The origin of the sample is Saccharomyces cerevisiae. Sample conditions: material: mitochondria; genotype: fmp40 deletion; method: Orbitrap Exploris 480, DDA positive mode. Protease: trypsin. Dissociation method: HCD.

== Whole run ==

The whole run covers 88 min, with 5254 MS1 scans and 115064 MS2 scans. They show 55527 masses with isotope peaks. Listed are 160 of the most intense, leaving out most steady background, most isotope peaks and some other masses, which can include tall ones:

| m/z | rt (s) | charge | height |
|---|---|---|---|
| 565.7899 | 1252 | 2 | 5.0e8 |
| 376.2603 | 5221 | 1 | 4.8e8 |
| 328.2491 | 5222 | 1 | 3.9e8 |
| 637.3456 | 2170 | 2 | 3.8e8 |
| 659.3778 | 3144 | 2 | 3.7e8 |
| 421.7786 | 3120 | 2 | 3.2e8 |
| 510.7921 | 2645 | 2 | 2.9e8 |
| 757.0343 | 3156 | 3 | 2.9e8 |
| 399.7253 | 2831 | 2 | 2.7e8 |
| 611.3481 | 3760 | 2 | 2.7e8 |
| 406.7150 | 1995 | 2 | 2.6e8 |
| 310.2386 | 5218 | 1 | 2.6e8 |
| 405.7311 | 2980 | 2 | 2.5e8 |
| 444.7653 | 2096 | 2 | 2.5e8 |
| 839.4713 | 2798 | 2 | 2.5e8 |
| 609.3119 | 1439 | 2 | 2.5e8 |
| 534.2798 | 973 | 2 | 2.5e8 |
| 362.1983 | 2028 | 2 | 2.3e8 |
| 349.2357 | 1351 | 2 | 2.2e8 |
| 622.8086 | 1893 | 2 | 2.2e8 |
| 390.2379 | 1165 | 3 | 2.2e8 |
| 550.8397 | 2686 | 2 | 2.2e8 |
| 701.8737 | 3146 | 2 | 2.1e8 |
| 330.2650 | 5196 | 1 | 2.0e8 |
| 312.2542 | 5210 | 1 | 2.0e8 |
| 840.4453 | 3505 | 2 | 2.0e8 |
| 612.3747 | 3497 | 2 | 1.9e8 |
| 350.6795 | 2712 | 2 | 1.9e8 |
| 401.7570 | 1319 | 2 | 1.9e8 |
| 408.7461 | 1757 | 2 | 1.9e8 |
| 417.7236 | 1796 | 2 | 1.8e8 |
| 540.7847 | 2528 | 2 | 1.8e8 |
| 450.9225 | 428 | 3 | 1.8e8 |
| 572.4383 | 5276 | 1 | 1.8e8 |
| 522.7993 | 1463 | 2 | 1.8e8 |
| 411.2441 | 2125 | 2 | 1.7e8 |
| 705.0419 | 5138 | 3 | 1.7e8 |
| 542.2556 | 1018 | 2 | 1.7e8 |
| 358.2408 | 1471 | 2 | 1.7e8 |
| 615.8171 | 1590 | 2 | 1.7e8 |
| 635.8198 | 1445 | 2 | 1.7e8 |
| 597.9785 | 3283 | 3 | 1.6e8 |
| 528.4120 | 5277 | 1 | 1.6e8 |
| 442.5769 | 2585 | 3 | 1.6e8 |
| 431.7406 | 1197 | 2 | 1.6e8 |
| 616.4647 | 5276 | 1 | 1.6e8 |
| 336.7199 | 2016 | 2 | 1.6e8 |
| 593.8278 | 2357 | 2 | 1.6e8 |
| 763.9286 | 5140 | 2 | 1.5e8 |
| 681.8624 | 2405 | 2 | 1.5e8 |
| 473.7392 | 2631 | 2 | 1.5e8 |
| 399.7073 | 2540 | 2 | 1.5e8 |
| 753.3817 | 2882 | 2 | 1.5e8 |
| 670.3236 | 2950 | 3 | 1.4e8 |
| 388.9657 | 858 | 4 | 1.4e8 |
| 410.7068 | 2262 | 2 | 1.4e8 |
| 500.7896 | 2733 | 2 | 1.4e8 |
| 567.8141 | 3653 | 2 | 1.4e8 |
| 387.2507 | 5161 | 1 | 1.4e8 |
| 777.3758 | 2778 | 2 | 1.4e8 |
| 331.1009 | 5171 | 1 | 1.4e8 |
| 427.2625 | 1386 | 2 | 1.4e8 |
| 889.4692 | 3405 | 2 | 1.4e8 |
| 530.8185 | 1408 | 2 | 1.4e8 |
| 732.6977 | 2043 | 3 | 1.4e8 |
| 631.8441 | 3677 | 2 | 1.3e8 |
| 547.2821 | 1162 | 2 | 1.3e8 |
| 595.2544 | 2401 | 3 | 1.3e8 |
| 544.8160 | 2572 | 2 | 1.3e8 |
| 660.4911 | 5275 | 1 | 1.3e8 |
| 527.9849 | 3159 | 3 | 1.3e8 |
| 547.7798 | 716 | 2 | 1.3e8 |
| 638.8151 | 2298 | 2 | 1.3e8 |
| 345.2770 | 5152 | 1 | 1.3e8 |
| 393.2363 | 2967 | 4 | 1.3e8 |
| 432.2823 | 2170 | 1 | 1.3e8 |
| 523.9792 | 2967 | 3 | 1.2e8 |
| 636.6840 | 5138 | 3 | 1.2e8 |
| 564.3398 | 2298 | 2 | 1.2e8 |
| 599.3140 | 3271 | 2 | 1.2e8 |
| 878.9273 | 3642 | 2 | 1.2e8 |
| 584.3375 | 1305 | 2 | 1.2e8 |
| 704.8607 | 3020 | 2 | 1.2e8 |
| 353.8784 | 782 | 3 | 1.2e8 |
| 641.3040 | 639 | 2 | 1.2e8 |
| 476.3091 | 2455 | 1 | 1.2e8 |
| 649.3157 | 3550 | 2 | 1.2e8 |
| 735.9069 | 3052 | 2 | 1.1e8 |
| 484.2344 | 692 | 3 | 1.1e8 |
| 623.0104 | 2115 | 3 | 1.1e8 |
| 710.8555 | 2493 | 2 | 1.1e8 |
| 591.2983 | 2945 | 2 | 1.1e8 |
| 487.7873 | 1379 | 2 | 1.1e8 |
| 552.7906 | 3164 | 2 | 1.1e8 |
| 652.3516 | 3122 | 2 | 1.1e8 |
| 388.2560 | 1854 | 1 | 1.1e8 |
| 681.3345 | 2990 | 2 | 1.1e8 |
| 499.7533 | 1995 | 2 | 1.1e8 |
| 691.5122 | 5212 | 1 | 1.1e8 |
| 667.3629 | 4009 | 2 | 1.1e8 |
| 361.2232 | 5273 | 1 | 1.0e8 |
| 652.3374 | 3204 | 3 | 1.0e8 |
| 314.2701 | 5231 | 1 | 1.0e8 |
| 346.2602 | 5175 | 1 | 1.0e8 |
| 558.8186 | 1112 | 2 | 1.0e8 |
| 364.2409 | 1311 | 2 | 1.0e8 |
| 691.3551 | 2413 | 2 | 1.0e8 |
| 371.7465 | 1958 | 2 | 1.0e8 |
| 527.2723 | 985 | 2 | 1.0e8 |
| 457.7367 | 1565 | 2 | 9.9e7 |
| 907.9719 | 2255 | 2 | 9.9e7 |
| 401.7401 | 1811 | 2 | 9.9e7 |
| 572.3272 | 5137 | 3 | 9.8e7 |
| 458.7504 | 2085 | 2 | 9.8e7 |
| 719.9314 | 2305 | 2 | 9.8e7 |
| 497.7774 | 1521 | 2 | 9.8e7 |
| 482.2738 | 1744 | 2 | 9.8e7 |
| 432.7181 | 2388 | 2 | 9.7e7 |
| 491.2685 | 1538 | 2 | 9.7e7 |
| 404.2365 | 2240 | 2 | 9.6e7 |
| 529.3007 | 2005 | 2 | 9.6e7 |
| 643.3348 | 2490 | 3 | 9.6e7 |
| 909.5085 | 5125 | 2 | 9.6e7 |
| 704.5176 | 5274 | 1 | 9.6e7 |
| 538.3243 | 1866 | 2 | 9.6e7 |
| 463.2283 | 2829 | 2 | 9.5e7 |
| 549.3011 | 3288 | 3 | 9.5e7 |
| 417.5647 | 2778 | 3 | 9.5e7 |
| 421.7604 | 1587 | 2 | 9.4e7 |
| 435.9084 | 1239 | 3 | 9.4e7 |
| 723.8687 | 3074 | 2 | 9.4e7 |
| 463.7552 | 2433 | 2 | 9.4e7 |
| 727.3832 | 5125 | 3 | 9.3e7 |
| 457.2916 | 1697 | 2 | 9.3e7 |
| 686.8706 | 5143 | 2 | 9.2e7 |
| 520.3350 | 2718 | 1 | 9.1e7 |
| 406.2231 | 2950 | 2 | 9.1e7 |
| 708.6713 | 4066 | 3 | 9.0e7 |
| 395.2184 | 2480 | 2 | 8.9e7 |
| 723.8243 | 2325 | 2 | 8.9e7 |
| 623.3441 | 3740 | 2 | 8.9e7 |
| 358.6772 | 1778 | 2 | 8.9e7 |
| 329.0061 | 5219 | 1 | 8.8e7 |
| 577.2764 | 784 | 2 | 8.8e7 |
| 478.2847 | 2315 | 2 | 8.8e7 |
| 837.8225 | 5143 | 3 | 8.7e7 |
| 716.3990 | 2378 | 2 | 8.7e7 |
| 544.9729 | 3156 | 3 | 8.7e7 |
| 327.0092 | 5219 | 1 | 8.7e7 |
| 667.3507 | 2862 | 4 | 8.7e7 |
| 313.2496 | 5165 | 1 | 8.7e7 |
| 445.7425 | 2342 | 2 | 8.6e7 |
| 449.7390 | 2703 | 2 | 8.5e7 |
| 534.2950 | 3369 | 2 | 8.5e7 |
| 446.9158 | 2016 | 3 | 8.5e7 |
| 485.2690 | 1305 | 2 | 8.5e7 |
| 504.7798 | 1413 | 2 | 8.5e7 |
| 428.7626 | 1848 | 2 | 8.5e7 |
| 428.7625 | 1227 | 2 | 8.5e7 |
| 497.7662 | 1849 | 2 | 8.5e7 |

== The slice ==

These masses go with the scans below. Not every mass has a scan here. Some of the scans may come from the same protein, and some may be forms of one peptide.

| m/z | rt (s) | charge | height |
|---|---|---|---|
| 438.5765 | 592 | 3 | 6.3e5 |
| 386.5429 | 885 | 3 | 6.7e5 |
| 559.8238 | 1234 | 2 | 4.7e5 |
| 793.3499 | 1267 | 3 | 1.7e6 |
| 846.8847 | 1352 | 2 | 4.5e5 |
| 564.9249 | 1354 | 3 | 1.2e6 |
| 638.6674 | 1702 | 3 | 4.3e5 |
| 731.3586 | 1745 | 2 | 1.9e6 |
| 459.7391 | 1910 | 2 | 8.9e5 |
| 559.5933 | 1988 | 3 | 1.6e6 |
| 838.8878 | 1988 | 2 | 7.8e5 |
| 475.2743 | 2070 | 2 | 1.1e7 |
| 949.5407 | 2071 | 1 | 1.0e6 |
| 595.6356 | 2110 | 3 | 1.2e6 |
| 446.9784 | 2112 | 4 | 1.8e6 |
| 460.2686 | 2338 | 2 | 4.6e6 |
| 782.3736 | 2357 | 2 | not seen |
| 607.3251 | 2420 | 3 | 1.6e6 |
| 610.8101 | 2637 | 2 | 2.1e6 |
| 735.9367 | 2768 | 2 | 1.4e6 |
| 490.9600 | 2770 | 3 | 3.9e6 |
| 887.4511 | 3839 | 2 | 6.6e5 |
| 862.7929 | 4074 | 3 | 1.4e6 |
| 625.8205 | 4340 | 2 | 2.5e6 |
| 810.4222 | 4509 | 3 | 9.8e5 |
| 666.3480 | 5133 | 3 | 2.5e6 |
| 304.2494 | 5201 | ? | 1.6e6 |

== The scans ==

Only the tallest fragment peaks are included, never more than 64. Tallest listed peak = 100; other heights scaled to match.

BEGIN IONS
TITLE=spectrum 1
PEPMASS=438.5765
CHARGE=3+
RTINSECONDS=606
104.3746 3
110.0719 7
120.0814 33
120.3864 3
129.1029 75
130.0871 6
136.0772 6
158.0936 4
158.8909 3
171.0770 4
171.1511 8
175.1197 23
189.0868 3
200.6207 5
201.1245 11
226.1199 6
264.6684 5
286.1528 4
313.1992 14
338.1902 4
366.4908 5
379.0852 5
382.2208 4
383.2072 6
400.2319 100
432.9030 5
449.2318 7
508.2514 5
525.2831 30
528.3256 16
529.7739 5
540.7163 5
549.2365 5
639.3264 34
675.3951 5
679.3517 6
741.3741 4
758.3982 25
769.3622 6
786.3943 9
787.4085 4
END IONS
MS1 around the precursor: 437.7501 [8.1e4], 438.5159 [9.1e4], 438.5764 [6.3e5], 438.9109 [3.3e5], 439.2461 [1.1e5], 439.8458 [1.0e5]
Peptide call: RVGPDNFKPQR
Confidence: 99%
Assignments: imm F 120.0814; y1-NH3 158.0936; y1 175.1197; y3 2+ 200.6207; PQ internal 226.1199; y4 2+ 264.6684; y2-NH3 286.1528; b3 313.1992; y3-H2O 382.2208; y3-NH3 383.2072; y3 400.2319; precursor-NH3 3+ 432.9030; b8-NH3 2+ 449.2318; b5-NH3 508.2514; b5 525.2831; y4 528.3256; y9 2+ 529.7739; b6 639.3264; y5 675.3951; a7 758.3982; b7-NH3 769.3622; b7 786.3943

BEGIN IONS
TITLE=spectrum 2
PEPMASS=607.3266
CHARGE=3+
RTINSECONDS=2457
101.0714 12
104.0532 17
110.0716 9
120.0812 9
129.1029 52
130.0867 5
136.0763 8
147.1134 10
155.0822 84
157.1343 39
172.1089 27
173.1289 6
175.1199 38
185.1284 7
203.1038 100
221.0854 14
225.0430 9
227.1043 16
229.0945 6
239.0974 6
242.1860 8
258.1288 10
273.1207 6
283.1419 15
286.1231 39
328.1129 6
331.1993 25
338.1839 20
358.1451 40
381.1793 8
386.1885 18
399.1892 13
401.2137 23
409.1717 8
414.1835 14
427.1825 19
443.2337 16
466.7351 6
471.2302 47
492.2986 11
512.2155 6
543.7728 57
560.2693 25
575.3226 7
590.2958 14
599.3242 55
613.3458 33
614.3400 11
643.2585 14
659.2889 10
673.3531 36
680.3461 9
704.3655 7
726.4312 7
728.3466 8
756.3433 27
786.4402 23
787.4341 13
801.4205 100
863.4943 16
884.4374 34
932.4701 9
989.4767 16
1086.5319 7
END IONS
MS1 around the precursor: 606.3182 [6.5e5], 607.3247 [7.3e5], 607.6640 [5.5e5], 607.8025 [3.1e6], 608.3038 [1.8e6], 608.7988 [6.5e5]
Peptide call: AINNNIM(ox)AVHIPNNLR
Confidence: 90%
Assignments: imm M 104.0532; imm H 110.0716; a2 157.1343; y1 175.1199; b2 185.1284; y5 613.3458; y6 726.4312; y7 863.4943

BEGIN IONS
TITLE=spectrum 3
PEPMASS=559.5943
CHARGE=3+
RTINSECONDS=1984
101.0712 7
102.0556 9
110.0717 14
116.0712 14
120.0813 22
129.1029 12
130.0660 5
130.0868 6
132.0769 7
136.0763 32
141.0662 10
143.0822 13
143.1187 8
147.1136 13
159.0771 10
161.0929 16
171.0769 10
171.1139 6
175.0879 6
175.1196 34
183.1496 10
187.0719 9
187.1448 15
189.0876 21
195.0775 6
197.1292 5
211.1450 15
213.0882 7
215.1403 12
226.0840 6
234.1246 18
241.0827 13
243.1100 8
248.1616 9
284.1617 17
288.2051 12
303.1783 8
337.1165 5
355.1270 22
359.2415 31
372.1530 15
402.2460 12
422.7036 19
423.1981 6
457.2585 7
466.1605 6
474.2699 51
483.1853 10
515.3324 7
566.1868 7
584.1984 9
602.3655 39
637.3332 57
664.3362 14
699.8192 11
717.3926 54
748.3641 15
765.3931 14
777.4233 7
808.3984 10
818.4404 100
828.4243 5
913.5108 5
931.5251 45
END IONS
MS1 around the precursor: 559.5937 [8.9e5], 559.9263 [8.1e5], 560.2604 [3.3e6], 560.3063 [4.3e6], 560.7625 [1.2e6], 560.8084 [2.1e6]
Peptide call: NFQEDEHIGEVMTK
Confidence: 90%
Assignments: imm Q 101.0712; imm E 102.0556; imm H 110.0717; y2-NH3 2+ 116.0712; imm F 120.0813; y1-H2O 129.1029; y1-NH3 130.0868; y1 147.1136; a2 234.1246; y2 248.1616; y6 664.3362; y12-NH3 2+ 699.8192; y7 777.4233

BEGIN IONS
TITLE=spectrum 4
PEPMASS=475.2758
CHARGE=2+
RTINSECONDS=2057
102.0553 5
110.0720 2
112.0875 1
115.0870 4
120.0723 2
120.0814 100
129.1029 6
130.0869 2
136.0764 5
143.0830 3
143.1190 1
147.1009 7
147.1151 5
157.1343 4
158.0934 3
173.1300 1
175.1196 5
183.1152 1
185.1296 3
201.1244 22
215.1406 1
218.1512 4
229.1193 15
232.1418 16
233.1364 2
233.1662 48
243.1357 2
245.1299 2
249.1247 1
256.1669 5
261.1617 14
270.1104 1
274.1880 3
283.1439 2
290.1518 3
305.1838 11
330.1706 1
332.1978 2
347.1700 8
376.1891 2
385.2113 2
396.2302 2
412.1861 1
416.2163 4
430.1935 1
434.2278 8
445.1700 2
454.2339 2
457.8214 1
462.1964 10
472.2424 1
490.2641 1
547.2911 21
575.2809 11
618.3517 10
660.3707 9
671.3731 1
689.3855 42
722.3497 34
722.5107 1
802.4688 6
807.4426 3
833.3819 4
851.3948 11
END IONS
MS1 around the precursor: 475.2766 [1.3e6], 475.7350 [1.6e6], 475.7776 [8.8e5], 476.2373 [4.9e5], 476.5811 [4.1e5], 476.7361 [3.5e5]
Peptide call: FLAAIESAK
Confidence: 99%
Assignments: imm E 102.0553; AA-CO internal 115.0870; imm F 120.0814; y1-H2O 129.1029; y1-NH3 130.0869; AA internal 143.0830; y1 147.1151; LA-CO internal 157.1343; LA internal 185.1296; y2-NH3 201.1244; IE-CO internal 215.1406; y2 218.1512; a2 233.1662; IE internal 243.1357; LAA internal 256.1669; b2 261.1617; y3 305.1838; IES internal 330.1706; b3 332.1978; AAIE internal 385.2113; y4-H2O 416.2163; y4 434.2278; y6 618.3517; y7-H2O 671.3731; y7 689.3855; y8 802.4688

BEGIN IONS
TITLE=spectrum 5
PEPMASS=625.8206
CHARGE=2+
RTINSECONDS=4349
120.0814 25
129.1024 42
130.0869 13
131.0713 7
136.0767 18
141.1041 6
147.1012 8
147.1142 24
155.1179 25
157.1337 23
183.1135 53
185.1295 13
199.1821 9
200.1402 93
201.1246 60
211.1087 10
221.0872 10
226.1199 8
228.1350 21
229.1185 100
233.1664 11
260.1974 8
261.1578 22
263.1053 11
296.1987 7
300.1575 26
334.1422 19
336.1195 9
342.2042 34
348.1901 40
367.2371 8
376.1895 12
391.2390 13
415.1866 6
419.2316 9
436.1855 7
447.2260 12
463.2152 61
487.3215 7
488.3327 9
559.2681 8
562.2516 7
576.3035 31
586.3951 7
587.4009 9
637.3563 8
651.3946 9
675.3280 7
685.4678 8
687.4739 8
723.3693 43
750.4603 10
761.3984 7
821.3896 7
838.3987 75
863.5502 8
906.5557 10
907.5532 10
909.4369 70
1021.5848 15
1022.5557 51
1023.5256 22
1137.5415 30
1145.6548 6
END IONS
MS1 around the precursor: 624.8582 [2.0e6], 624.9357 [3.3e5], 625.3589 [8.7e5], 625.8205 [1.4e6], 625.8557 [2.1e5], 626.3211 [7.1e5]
Peptide call: LDLADFIDSNK
Confidence: 99%
Assignments: imm F 120.0814; y1-H2O 129.1024; y1-NH3 130.0869; y1 147.1142; LA-CO internal 157.1337; LA internal 185.1295; a2 201.1246; b2-H2O 211.1087; b2 229.1185; y2 261.1578; DF internal 263.1053; DLA internal 300.1575; ADF internal 334.1422; b3 342.2042; y3 348.1901; DFI internal 376.1895; DLAD internal 415.1866; LADF internal 447.2260; y4 463.2152; y5-NH3 559.2681; y5 576.3035; b6 675.3280; y6 723.3693; y7 838.3987; y8 909.4369; y10 1137.5415

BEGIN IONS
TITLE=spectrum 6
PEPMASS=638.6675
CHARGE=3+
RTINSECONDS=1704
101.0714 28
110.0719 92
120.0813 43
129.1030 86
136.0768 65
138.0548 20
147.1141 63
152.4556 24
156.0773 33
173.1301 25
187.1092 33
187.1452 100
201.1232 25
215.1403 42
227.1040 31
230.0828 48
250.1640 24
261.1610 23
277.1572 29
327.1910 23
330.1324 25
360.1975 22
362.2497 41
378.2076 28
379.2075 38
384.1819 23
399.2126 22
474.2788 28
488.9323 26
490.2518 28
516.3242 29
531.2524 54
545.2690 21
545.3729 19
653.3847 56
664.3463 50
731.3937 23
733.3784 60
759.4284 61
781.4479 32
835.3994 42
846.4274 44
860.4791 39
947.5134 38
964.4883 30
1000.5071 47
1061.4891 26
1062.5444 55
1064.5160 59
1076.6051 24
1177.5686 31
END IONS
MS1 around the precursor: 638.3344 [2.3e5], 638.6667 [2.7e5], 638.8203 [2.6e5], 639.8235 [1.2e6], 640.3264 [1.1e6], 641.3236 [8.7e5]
Peptide call: LSTFHGNDFLQHVNRK via the M+1 peak
Confidence: 90%
Assignments: imm Q 101.0714; imm H 110.0719; imm F 120.0813; y1-H2O 129.1030; y1 147.1141; a2 173.1301; b2 201.1232; y5 2+ 327.1910; LQH internal 379.2075; y4 516.3242; y5 653.3847; y11 2+ 664.3463; y6 781.4479

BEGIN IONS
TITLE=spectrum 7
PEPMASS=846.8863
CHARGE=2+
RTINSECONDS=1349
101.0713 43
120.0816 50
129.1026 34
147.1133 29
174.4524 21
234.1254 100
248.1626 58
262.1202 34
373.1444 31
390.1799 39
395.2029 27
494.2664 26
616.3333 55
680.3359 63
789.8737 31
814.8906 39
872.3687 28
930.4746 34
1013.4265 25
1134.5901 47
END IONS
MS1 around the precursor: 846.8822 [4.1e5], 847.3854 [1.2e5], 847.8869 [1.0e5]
Compared with scan 3, the neutral mass is about 16.00 Da heavier. Shared peaks include that scan's y1 and y2. Shifted by that mass: scan 3's y6 to 680.3359.
Peptide call: NFQEDEHIGEVM(ox)TK
Confidence: 99%
Assignments: imm Q 101.0713; imm F 120.0816; y1-H2O 129.1026; y1 147.1133; a2 234.1254; y2 248.1626; b2 262.1202; b3 390.1799; y3 395.2029; y4 494.2664; y6-CH4SO 616.3333; y6 680.3359; y13 2+ 789.8737; precursor-CH4SO 2+ 814.8906; y8 930.4746; b8 1013.4265

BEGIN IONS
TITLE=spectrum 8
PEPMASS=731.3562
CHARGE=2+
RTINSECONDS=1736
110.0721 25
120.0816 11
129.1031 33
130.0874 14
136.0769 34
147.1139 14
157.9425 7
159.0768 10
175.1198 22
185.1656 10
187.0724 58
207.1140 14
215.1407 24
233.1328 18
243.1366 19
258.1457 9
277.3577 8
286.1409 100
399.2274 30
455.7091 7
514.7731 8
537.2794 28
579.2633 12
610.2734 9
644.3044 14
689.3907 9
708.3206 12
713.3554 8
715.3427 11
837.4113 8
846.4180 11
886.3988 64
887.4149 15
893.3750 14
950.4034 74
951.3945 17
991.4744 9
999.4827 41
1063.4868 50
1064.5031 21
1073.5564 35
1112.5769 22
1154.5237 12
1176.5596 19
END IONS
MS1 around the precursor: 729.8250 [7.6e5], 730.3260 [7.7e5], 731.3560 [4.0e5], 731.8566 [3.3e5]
Peptide call: DAVILGNAEM(ox)QER
Confidence: 99%
Assignments: a2 159.0768; y1 175.1198; b2 187.0724; a3 258.1457; b3 286.1409; b4 399.2274; y4 579.2633; y5-CH4SO 644.3044; y6-CH4SO 715.3427; y8-CH4SO 886.3988; y7 893.3750; y8 950.4034; y9-CH4SO 999.4827; y9 1063.4868; y10-CH4SO 1112.5769; y10 1176.5596

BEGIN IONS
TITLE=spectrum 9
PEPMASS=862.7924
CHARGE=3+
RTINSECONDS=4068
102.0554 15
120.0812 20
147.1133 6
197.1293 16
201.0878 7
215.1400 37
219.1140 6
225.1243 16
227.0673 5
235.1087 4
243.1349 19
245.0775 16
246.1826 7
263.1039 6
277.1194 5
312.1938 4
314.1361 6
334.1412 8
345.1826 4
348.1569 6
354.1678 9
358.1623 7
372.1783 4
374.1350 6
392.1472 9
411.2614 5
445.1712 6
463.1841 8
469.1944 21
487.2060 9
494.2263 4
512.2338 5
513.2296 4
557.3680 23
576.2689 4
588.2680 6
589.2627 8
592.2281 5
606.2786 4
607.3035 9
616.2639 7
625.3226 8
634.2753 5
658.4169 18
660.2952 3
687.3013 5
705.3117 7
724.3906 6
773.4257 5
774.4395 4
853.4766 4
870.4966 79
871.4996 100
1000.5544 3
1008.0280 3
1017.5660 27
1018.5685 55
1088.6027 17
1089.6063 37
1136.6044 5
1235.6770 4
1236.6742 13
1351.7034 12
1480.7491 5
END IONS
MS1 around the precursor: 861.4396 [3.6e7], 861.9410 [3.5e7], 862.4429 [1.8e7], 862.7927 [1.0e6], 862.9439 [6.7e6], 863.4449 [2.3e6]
Peptide call: AELSGLNTEVVGIEDIEKLEDRR via the M+1 peak
Confidence: 55%
Assignments: imm E 102.0554; b2 201.0878; y17 2+ 1008.0280; y20 2+ 1136.6044

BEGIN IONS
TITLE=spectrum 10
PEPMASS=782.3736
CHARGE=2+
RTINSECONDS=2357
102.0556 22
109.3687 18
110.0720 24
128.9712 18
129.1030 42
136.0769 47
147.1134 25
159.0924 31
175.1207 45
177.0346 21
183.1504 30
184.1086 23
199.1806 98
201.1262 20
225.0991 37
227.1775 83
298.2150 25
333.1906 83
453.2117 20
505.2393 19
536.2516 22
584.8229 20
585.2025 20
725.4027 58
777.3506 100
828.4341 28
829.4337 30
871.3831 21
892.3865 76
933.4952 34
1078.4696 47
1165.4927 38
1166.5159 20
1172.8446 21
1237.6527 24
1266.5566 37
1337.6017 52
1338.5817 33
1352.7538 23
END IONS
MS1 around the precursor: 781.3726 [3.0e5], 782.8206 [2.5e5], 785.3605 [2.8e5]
Peptide call: LLATSWDGSQGN(deam)ASR
Confidence: 98%
Assignments: imm W 159.0924; y1 175.1207; a2 199.1806; b2 227.1775; b3 298.2150; y3 333.1906; y5 505.2393; y8 777.3506; y9 892.3865; y10 1078.4696; y11 1165.4927; y12 1266.5566; y13 1337.6017

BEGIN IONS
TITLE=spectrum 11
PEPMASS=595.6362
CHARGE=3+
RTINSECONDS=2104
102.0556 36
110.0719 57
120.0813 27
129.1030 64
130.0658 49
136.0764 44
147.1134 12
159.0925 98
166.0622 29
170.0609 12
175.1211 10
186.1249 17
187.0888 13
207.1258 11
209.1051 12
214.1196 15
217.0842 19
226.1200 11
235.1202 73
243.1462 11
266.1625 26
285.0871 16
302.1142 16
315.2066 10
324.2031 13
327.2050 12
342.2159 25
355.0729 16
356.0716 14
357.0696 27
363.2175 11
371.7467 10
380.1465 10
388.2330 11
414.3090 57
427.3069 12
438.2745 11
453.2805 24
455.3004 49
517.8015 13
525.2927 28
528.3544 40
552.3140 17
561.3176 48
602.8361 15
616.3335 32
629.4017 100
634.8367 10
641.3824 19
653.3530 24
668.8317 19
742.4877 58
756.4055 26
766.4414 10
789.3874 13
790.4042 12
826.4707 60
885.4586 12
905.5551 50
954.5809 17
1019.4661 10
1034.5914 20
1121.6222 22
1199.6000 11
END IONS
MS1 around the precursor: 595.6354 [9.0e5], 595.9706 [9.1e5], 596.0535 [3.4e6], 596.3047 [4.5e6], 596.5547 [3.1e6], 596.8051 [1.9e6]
Peptide call: LSTFHGNDFLQHVNR
Confidence: 90%
Assignments: imm H 110.0719; imm F 120.0813; y1 175.1211; y3 388.2330; y4 525.2927; y5 653.3530; y11 2+ 668.8317; y6 766.4414; b9 1019.4661; y10 1199.6000

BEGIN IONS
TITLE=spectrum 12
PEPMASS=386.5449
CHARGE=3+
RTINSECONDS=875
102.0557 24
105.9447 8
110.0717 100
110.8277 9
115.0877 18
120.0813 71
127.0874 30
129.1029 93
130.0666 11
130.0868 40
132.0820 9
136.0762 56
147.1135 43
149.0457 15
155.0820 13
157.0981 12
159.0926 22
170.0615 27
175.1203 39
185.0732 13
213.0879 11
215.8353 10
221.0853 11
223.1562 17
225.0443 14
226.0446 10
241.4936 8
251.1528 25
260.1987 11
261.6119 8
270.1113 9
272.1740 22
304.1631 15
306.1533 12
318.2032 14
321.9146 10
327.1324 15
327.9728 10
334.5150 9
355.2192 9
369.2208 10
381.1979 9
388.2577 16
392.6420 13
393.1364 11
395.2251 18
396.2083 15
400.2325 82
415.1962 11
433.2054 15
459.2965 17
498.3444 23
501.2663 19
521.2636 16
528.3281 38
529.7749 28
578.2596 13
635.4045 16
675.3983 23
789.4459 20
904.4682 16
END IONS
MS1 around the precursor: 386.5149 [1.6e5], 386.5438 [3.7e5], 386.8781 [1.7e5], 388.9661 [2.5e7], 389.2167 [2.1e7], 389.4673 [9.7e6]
Compared with scan 1, the neutral mass is about 156.09 Da lighter. Recurring here: scan 1's y1, y3, y4, y5 and y9 2+.
Peptide call: VGPDNFKPQR
Confidence: 90%
Assignments: imm F 120.0813; a2 129.1029; b2 157.0981; y1 175.1203; GPD internal 270.1113; PDN internal 327.1324; y8 3+ 334.5150; y6 2+ 395.2251; y3 400.2325; y8 2+ 501.2663; y9-NH3 2+ 521.2636; y4 528.3281; y9 2+ 529.7749; y5 675.3983; y6 789.4459; y7 904.4682

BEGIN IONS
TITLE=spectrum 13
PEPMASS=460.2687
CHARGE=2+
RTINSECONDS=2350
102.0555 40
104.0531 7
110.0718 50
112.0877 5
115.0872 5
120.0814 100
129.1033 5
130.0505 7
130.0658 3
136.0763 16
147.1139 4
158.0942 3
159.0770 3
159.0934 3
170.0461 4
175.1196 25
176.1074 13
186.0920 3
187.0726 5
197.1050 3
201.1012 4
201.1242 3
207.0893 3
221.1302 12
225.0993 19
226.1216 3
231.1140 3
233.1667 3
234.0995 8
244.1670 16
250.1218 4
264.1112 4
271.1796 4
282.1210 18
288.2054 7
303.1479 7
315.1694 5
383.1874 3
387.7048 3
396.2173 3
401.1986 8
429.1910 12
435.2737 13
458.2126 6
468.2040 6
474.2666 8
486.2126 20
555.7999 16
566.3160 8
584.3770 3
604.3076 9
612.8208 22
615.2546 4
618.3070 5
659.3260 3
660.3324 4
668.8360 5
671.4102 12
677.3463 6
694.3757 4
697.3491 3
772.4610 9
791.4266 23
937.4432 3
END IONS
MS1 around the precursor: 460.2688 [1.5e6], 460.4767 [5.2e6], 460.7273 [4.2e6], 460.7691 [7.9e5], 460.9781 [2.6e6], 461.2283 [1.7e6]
Peptide call: FTSLNLPK
Confidence: 99%
Assignments: imm F 120.0814; y1-H2O 129.1033; y1 147.1139; a2 221.1302; b2-H2O 231.1140; y2 244.1670; SLN internal 315.1694; y5 584.3770; y6 671.4102; y7 772.4610

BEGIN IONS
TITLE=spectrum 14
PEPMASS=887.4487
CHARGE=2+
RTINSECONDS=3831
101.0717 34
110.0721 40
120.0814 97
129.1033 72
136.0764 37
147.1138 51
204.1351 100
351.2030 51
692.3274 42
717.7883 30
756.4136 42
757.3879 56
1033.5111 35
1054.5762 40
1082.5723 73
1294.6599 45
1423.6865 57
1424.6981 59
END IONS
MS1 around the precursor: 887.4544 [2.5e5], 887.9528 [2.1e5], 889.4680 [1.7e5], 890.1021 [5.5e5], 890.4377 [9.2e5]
Peptide call: (pyro)-QITLRPENFPDEFGK
Confidence: 90%
Assignments: imm Q 101.0717; imm F 120.0814; y1-H2O 129.1033; y1 147.1138; y2 204.1351; y3 351.2030; y6 692.3274; a9 1054.5762; b9 1082.5723; b11 1294.6599; b12 1423.6865; b12 isotope 1424.6981

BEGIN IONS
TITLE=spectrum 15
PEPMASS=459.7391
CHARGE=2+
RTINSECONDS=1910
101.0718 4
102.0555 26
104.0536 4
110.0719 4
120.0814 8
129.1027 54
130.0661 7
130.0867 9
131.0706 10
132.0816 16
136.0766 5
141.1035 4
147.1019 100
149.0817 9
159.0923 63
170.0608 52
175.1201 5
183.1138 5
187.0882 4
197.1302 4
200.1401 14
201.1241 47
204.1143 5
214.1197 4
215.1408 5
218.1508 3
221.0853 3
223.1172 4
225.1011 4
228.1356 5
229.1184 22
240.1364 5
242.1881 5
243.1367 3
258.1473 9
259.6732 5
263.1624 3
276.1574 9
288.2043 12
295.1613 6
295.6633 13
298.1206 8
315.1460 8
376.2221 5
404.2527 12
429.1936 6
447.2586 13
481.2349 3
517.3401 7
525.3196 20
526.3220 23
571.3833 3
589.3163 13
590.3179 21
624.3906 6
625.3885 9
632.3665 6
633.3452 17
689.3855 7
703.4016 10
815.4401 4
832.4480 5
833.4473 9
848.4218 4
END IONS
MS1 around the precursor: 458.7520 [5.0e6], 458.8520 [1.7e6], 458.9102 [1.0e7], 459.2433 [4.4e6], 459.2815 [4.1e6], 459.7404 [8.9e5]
Peptide call: GDLWASAAK
Confidence: 98%
Assignments: y1-H2O 129.1027; y1-NH3 130.0867; imm W 159.0923; y2-H2O 200.1401; y2-NH3 201.1241; y2 218.1508; a3 258.1473; y4 376.2221; y5 447.2586; y6 633.3452

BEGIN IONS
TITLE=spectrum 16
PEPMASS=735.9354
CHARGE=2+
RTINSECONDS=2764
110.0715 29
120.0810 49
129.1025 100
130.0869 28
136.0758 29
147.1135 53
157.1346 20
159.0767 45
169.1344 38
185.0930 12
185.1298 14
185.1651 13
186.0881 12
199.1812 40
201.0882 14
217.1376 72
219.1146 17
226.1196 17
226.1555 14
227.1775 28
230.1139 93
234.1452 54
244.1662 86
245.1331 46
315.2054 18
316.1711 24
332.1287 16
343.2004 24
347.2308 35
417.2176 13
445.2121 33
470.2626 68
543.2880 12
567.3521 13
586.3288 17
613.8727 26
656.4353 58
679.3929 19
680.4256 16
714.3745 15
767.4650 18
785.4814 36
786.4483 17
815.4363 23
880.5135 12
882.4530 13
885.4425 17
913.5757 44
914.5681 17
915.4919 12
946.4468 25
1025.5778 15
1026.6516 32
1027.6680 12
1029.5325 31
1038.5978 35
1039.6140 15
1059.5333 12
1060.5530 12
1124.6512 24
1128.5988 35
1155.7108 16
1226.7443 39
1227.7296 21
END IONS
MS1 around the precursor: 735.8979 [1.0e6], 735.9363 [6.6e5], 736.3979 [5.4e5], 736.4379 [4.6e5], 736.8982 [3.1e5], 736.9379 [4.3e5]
Peptide call: IMAELKEPLVLSK
Confidence: 99%
Assignments: y1-H2O 129.1025; y1-NH3 130.0869; y1 147.1135; a2 217.1376; y2 234.1452; b2 245.1331; b3 316.1711; MAE internal 332.1287; y3 347.2308; a4 417.2176; b4 445.2121; y11 2+ 613.8727; y6 656.4353; y12 2+ 679.3929; y7-H2O 767.4650; y7 785.4814; b7 815.4363; y8 913.5757; b9 1025.5778; y9 1026.6516; b10 1124.6512; y10 1155.7108; y11 1226.7443

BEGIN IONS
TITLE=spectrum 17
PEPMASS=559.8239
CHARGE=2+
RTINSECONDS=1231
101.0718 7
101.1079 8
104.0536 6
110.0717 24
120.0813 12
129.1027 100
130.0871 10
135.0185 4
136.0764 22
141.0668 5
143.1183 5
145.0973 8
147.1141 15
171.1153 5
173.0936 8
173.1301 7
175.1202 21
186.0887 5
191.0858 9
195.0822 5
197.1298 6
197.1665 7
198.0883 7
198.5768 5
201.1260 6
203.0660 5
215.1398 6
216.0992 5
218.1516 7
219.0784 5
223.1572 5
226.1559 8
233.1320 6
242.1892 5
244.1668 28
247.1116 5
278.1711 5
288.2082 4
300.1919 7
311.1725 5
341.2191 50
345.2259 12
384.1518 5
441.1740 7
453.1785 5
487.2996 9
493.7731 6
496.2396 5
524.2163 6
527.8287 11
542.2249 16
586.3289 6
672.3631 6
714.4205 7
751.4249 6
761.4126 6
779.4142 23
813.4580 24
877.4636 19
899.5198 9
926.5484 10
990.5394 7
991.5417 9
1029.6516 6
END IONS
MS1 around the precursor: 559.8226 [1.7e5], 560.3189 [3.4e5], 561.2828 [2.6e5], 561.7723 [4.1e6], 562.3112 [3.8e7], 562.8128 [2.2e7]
Peptide call: KINIM(ox)TNLR
Confidence: 90%
Assignments: a1 101.1079; imm M 104.0536; y1 175.1202; b4-H2O 2+ 226.1559; b2 242.1892; y2 288.2082; precursor-CH4SO 2+ 527.8287; y7 877.4636; y8-CH4SO 926.5484; y8 990.5394

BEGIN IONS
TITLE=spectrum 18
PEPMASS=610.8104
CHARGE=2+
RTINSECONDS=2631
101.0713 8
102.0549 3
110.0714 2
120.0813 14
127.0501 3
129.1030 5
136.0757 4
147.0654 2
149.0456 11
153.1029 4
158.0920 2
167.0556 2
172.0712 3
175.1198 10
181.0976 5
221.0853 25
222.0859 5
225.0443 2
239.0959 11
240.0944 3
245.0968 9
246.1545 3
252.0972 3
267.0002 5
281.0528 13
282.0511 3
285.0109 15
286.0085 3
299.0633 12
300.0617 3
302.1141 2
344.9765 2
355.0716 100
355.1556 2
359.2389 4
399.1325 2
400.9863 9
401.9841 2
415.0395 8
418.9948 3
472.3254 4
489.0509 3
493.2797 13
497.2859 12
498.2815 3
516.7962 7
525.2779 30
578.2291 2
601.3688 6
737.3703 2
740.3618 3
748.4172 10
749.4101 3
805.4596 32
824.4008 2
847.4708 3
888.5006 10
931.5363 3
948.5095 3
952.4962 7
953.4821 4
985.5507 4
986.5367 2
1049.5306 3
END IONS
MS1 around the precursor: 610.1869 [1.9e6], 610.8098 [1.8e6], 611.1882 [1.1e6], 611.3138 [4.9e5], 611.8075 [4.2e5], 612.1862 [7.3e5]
Peptide call: GNPM(ox)GFEIIAR
Confidence: 99%
Assignments: imm E 102.0549; imm F 120.0813; y1-NH3 158.0920; b2 172.0712; y1 175.1198; y2 246.1545; b3-NH3 252.0972; y3 359.2389; b4-NH3 399.1325; y4 472.3254; y9-CH4SO 2+ 493.2797; y9 2+ 525.2779; PM(ox)GFE internal 578.2291; y5 601.3688; y7 805.4596; y8-CH4SO 888.5006; y8 952.4962; y9-CH4SO 985.5507

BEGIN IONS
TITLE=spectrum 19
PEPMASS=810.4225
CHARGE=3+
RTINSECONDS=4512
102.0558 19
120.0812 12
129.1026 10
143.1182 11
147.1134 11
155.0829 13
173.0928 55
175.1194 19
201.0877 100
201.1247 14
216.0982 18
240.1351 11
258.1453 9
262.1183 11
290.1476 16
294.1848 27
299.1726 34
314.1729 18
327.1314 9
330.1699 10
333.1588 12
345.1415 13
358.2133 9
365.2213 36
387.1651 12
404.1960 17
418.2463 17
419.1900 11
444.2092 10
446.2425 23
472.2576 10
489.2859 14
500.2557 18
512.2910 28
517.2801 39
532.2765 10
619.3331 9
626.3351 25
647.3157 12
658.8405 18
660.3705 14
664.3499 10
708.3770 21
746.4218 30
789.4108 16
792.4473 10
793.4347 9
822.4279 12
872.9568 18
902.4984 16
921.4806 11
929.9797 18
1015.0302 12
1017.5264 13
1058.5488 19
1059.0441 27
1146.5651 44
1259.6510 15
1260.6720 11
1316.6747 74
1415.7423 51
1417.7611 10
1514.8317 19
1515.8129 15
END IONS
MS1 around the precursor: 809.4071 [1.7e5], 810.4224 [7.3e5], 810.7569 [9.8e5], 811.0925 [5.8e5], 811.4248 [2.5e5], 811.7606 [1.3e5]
Peptide call: AELSGLNTEVVGIEDIEKLEDR
Confidence: 99%
Assignments: imm E 102.0558; a2 173.0928; y1 175.1194; b2 201.0877; LS internal 201.1247; NT internal 216.0982; EK-H2O internal 240.1351; EK internal 258.1453; y2 290.1476; b3 314.1729; NTE-H2O internal 327.1314; ELS internal 330.1699; NTE internal 345.1415; y3 419.1900; NTEV internal 444.2092; y8-H2O 2+ 500.2557; y4 532.2765; y11 2+ 658.8405; y5 660.3705; y12 2+ 708.3770; y6 789.4108; y14 2+ 822.4279; y15 2+ 872.9568; y7 902.4984; y16 2+ 929.9797; y18 2+ 1015.0302; y8 1017.5264; y19 2+ 1058.5488; y19 2+ isotope 1059.0441; y9 1146.5651; y10 1259.6510; y11 1316.6747; y12 1415.7423

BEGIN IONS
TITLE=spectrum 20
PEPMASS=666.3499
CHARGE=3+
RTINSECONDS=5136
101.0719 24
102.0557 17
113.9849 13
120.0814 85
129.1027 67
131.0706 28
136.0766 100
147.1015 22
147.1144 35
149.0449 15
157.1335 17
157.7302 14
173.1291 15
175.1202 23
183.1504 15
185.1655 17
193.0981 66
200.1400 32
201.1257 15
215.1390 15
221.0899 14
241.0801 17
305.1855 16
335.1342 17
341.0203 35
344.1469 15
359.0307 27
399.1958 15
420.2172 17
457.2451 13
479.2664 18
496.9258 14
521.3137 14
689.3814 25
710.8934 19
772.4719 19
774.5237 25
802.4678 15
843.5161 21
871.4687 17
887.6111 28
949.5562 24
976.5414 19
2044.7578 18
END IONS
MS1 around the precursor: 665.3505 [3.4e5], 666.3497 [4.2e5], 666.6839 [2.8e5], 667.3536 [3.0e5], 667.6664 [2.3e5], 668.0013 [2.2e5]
Against scan 4, this peptide measures about 1047.49 Da heavier. Recurring here: scan 4's y1, y3, y7 and y8.
Peptide call: GYNIEEVDKFLAAIESAK
Confidence: 90%
Assignments: imm E 102.0557; imm F 120.0814; y1-H2O 129.1027; imm Y 136.0766; y1 147.1144; a2 193.0981; y2-H2O 200.1400; y2-NH3 201.1257; b2 221.0899; y3 305.1855; b3 335.1342; EVD internal 344.1469; y7 689.3814; y13 2+ 710.8934; y8 802.4678

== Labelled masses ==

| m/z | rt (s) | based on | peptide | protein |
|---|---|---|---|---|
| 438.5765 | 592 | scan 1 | RVGPDNFKPQR | RSM22 |
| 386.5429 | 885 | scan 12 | VGPDNFKPQR | RSM22 |
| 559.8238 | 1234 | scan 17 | KINIM(ox)TNLR | RSM22 |
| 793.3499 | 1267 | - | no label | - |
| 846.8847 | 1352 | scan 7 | NFQEDEHIGEVM(ox)TK | RSM22 |
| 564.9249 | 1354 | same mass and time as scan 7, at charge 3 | NFQEDEHIGEVM(ox)TK | RSM22 |
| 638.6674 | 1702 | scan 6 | LSTFHGNDFLQHVNRK via the M+1 peak | RSM22 |
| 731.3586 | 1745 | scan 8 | DAVILGNAEM(ox)QER | RSM22 |
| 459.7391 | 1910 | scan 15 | GDLWASAAK | RSM22 |
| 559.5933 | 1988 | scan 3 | NFQEDEHIGEVMTK | RSM22 |
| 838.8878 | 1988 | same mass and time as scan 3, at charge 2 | NFQEDEHIGEVMTK | RSM22 |
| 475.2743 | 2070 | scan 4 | FLAAIESAK | MRPS28 |
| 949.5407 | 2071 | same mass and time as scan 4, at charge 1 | FLAAIESAK | MRPS28 |
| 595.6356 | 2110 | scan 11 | LSTFHGNDFLQHVNR | RSM22 |
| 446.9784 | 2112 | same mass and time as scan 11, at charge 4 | LSTFHGNDFLQHVNR | RSM22 |
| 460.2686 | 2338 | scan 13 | FTSLNLPK | RSM22 |
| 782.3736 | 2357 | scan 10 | LLATSWDGSQGN(deam)ASR | RSM22 |
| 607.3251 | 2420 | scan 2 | AINNNIM(ox)AVHIPNNLR | RSM22 |
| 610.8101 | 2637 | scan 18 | GNPM(ox)GFEIIAR | RSM22 |
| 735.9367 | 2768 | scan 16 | IMAELKEPLVLSK | MRPS28 |
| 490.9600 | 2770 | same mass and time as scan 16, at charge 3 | IMAELKEPLVLSK | MRPS28 |
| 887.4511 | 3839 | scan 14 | (pyro)-QITLRPENFPDEFGK | RSM22 |
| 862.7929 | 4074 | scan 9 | AELSGLNTEVVGIEDIEKLEDRR via the M+1 peak (uncertain) | MRPS28, if the peptide is right |
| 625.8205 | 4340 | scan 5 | LDLADFIDSNK | RSM22 |
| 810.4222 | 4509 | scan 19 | AELSGLNTEVVGIEDIEKLEDR | MRPS28 |
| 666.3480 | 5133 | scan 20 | GYNIEEVDKFLAAIESAK | MRPS28 |
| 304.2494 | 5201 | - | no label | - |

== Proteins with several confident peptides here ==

- Scans 1, 2, 3, 5, 6, 7, 8, 10, 11, 12, 13, 14, 15, 17 and 18: 14 peptides of Ribosome assembly protein RSM22, mitochondrial (RSM22, P36056). These scans cover residues 19-37, 87-102, 153-163, 192-204, 238-260, 312-322, 325-339, 420-434, 542-550 and 613-628 of its 628 residues.
- Scans 4, 16, 19 and 20: 4 peptides of Small ribosomal subunit protein uS15m (MRPS28, P21771). These scans cover residues 79-109 and 113-134 of its 286 residues. Scan 9 may belong here too.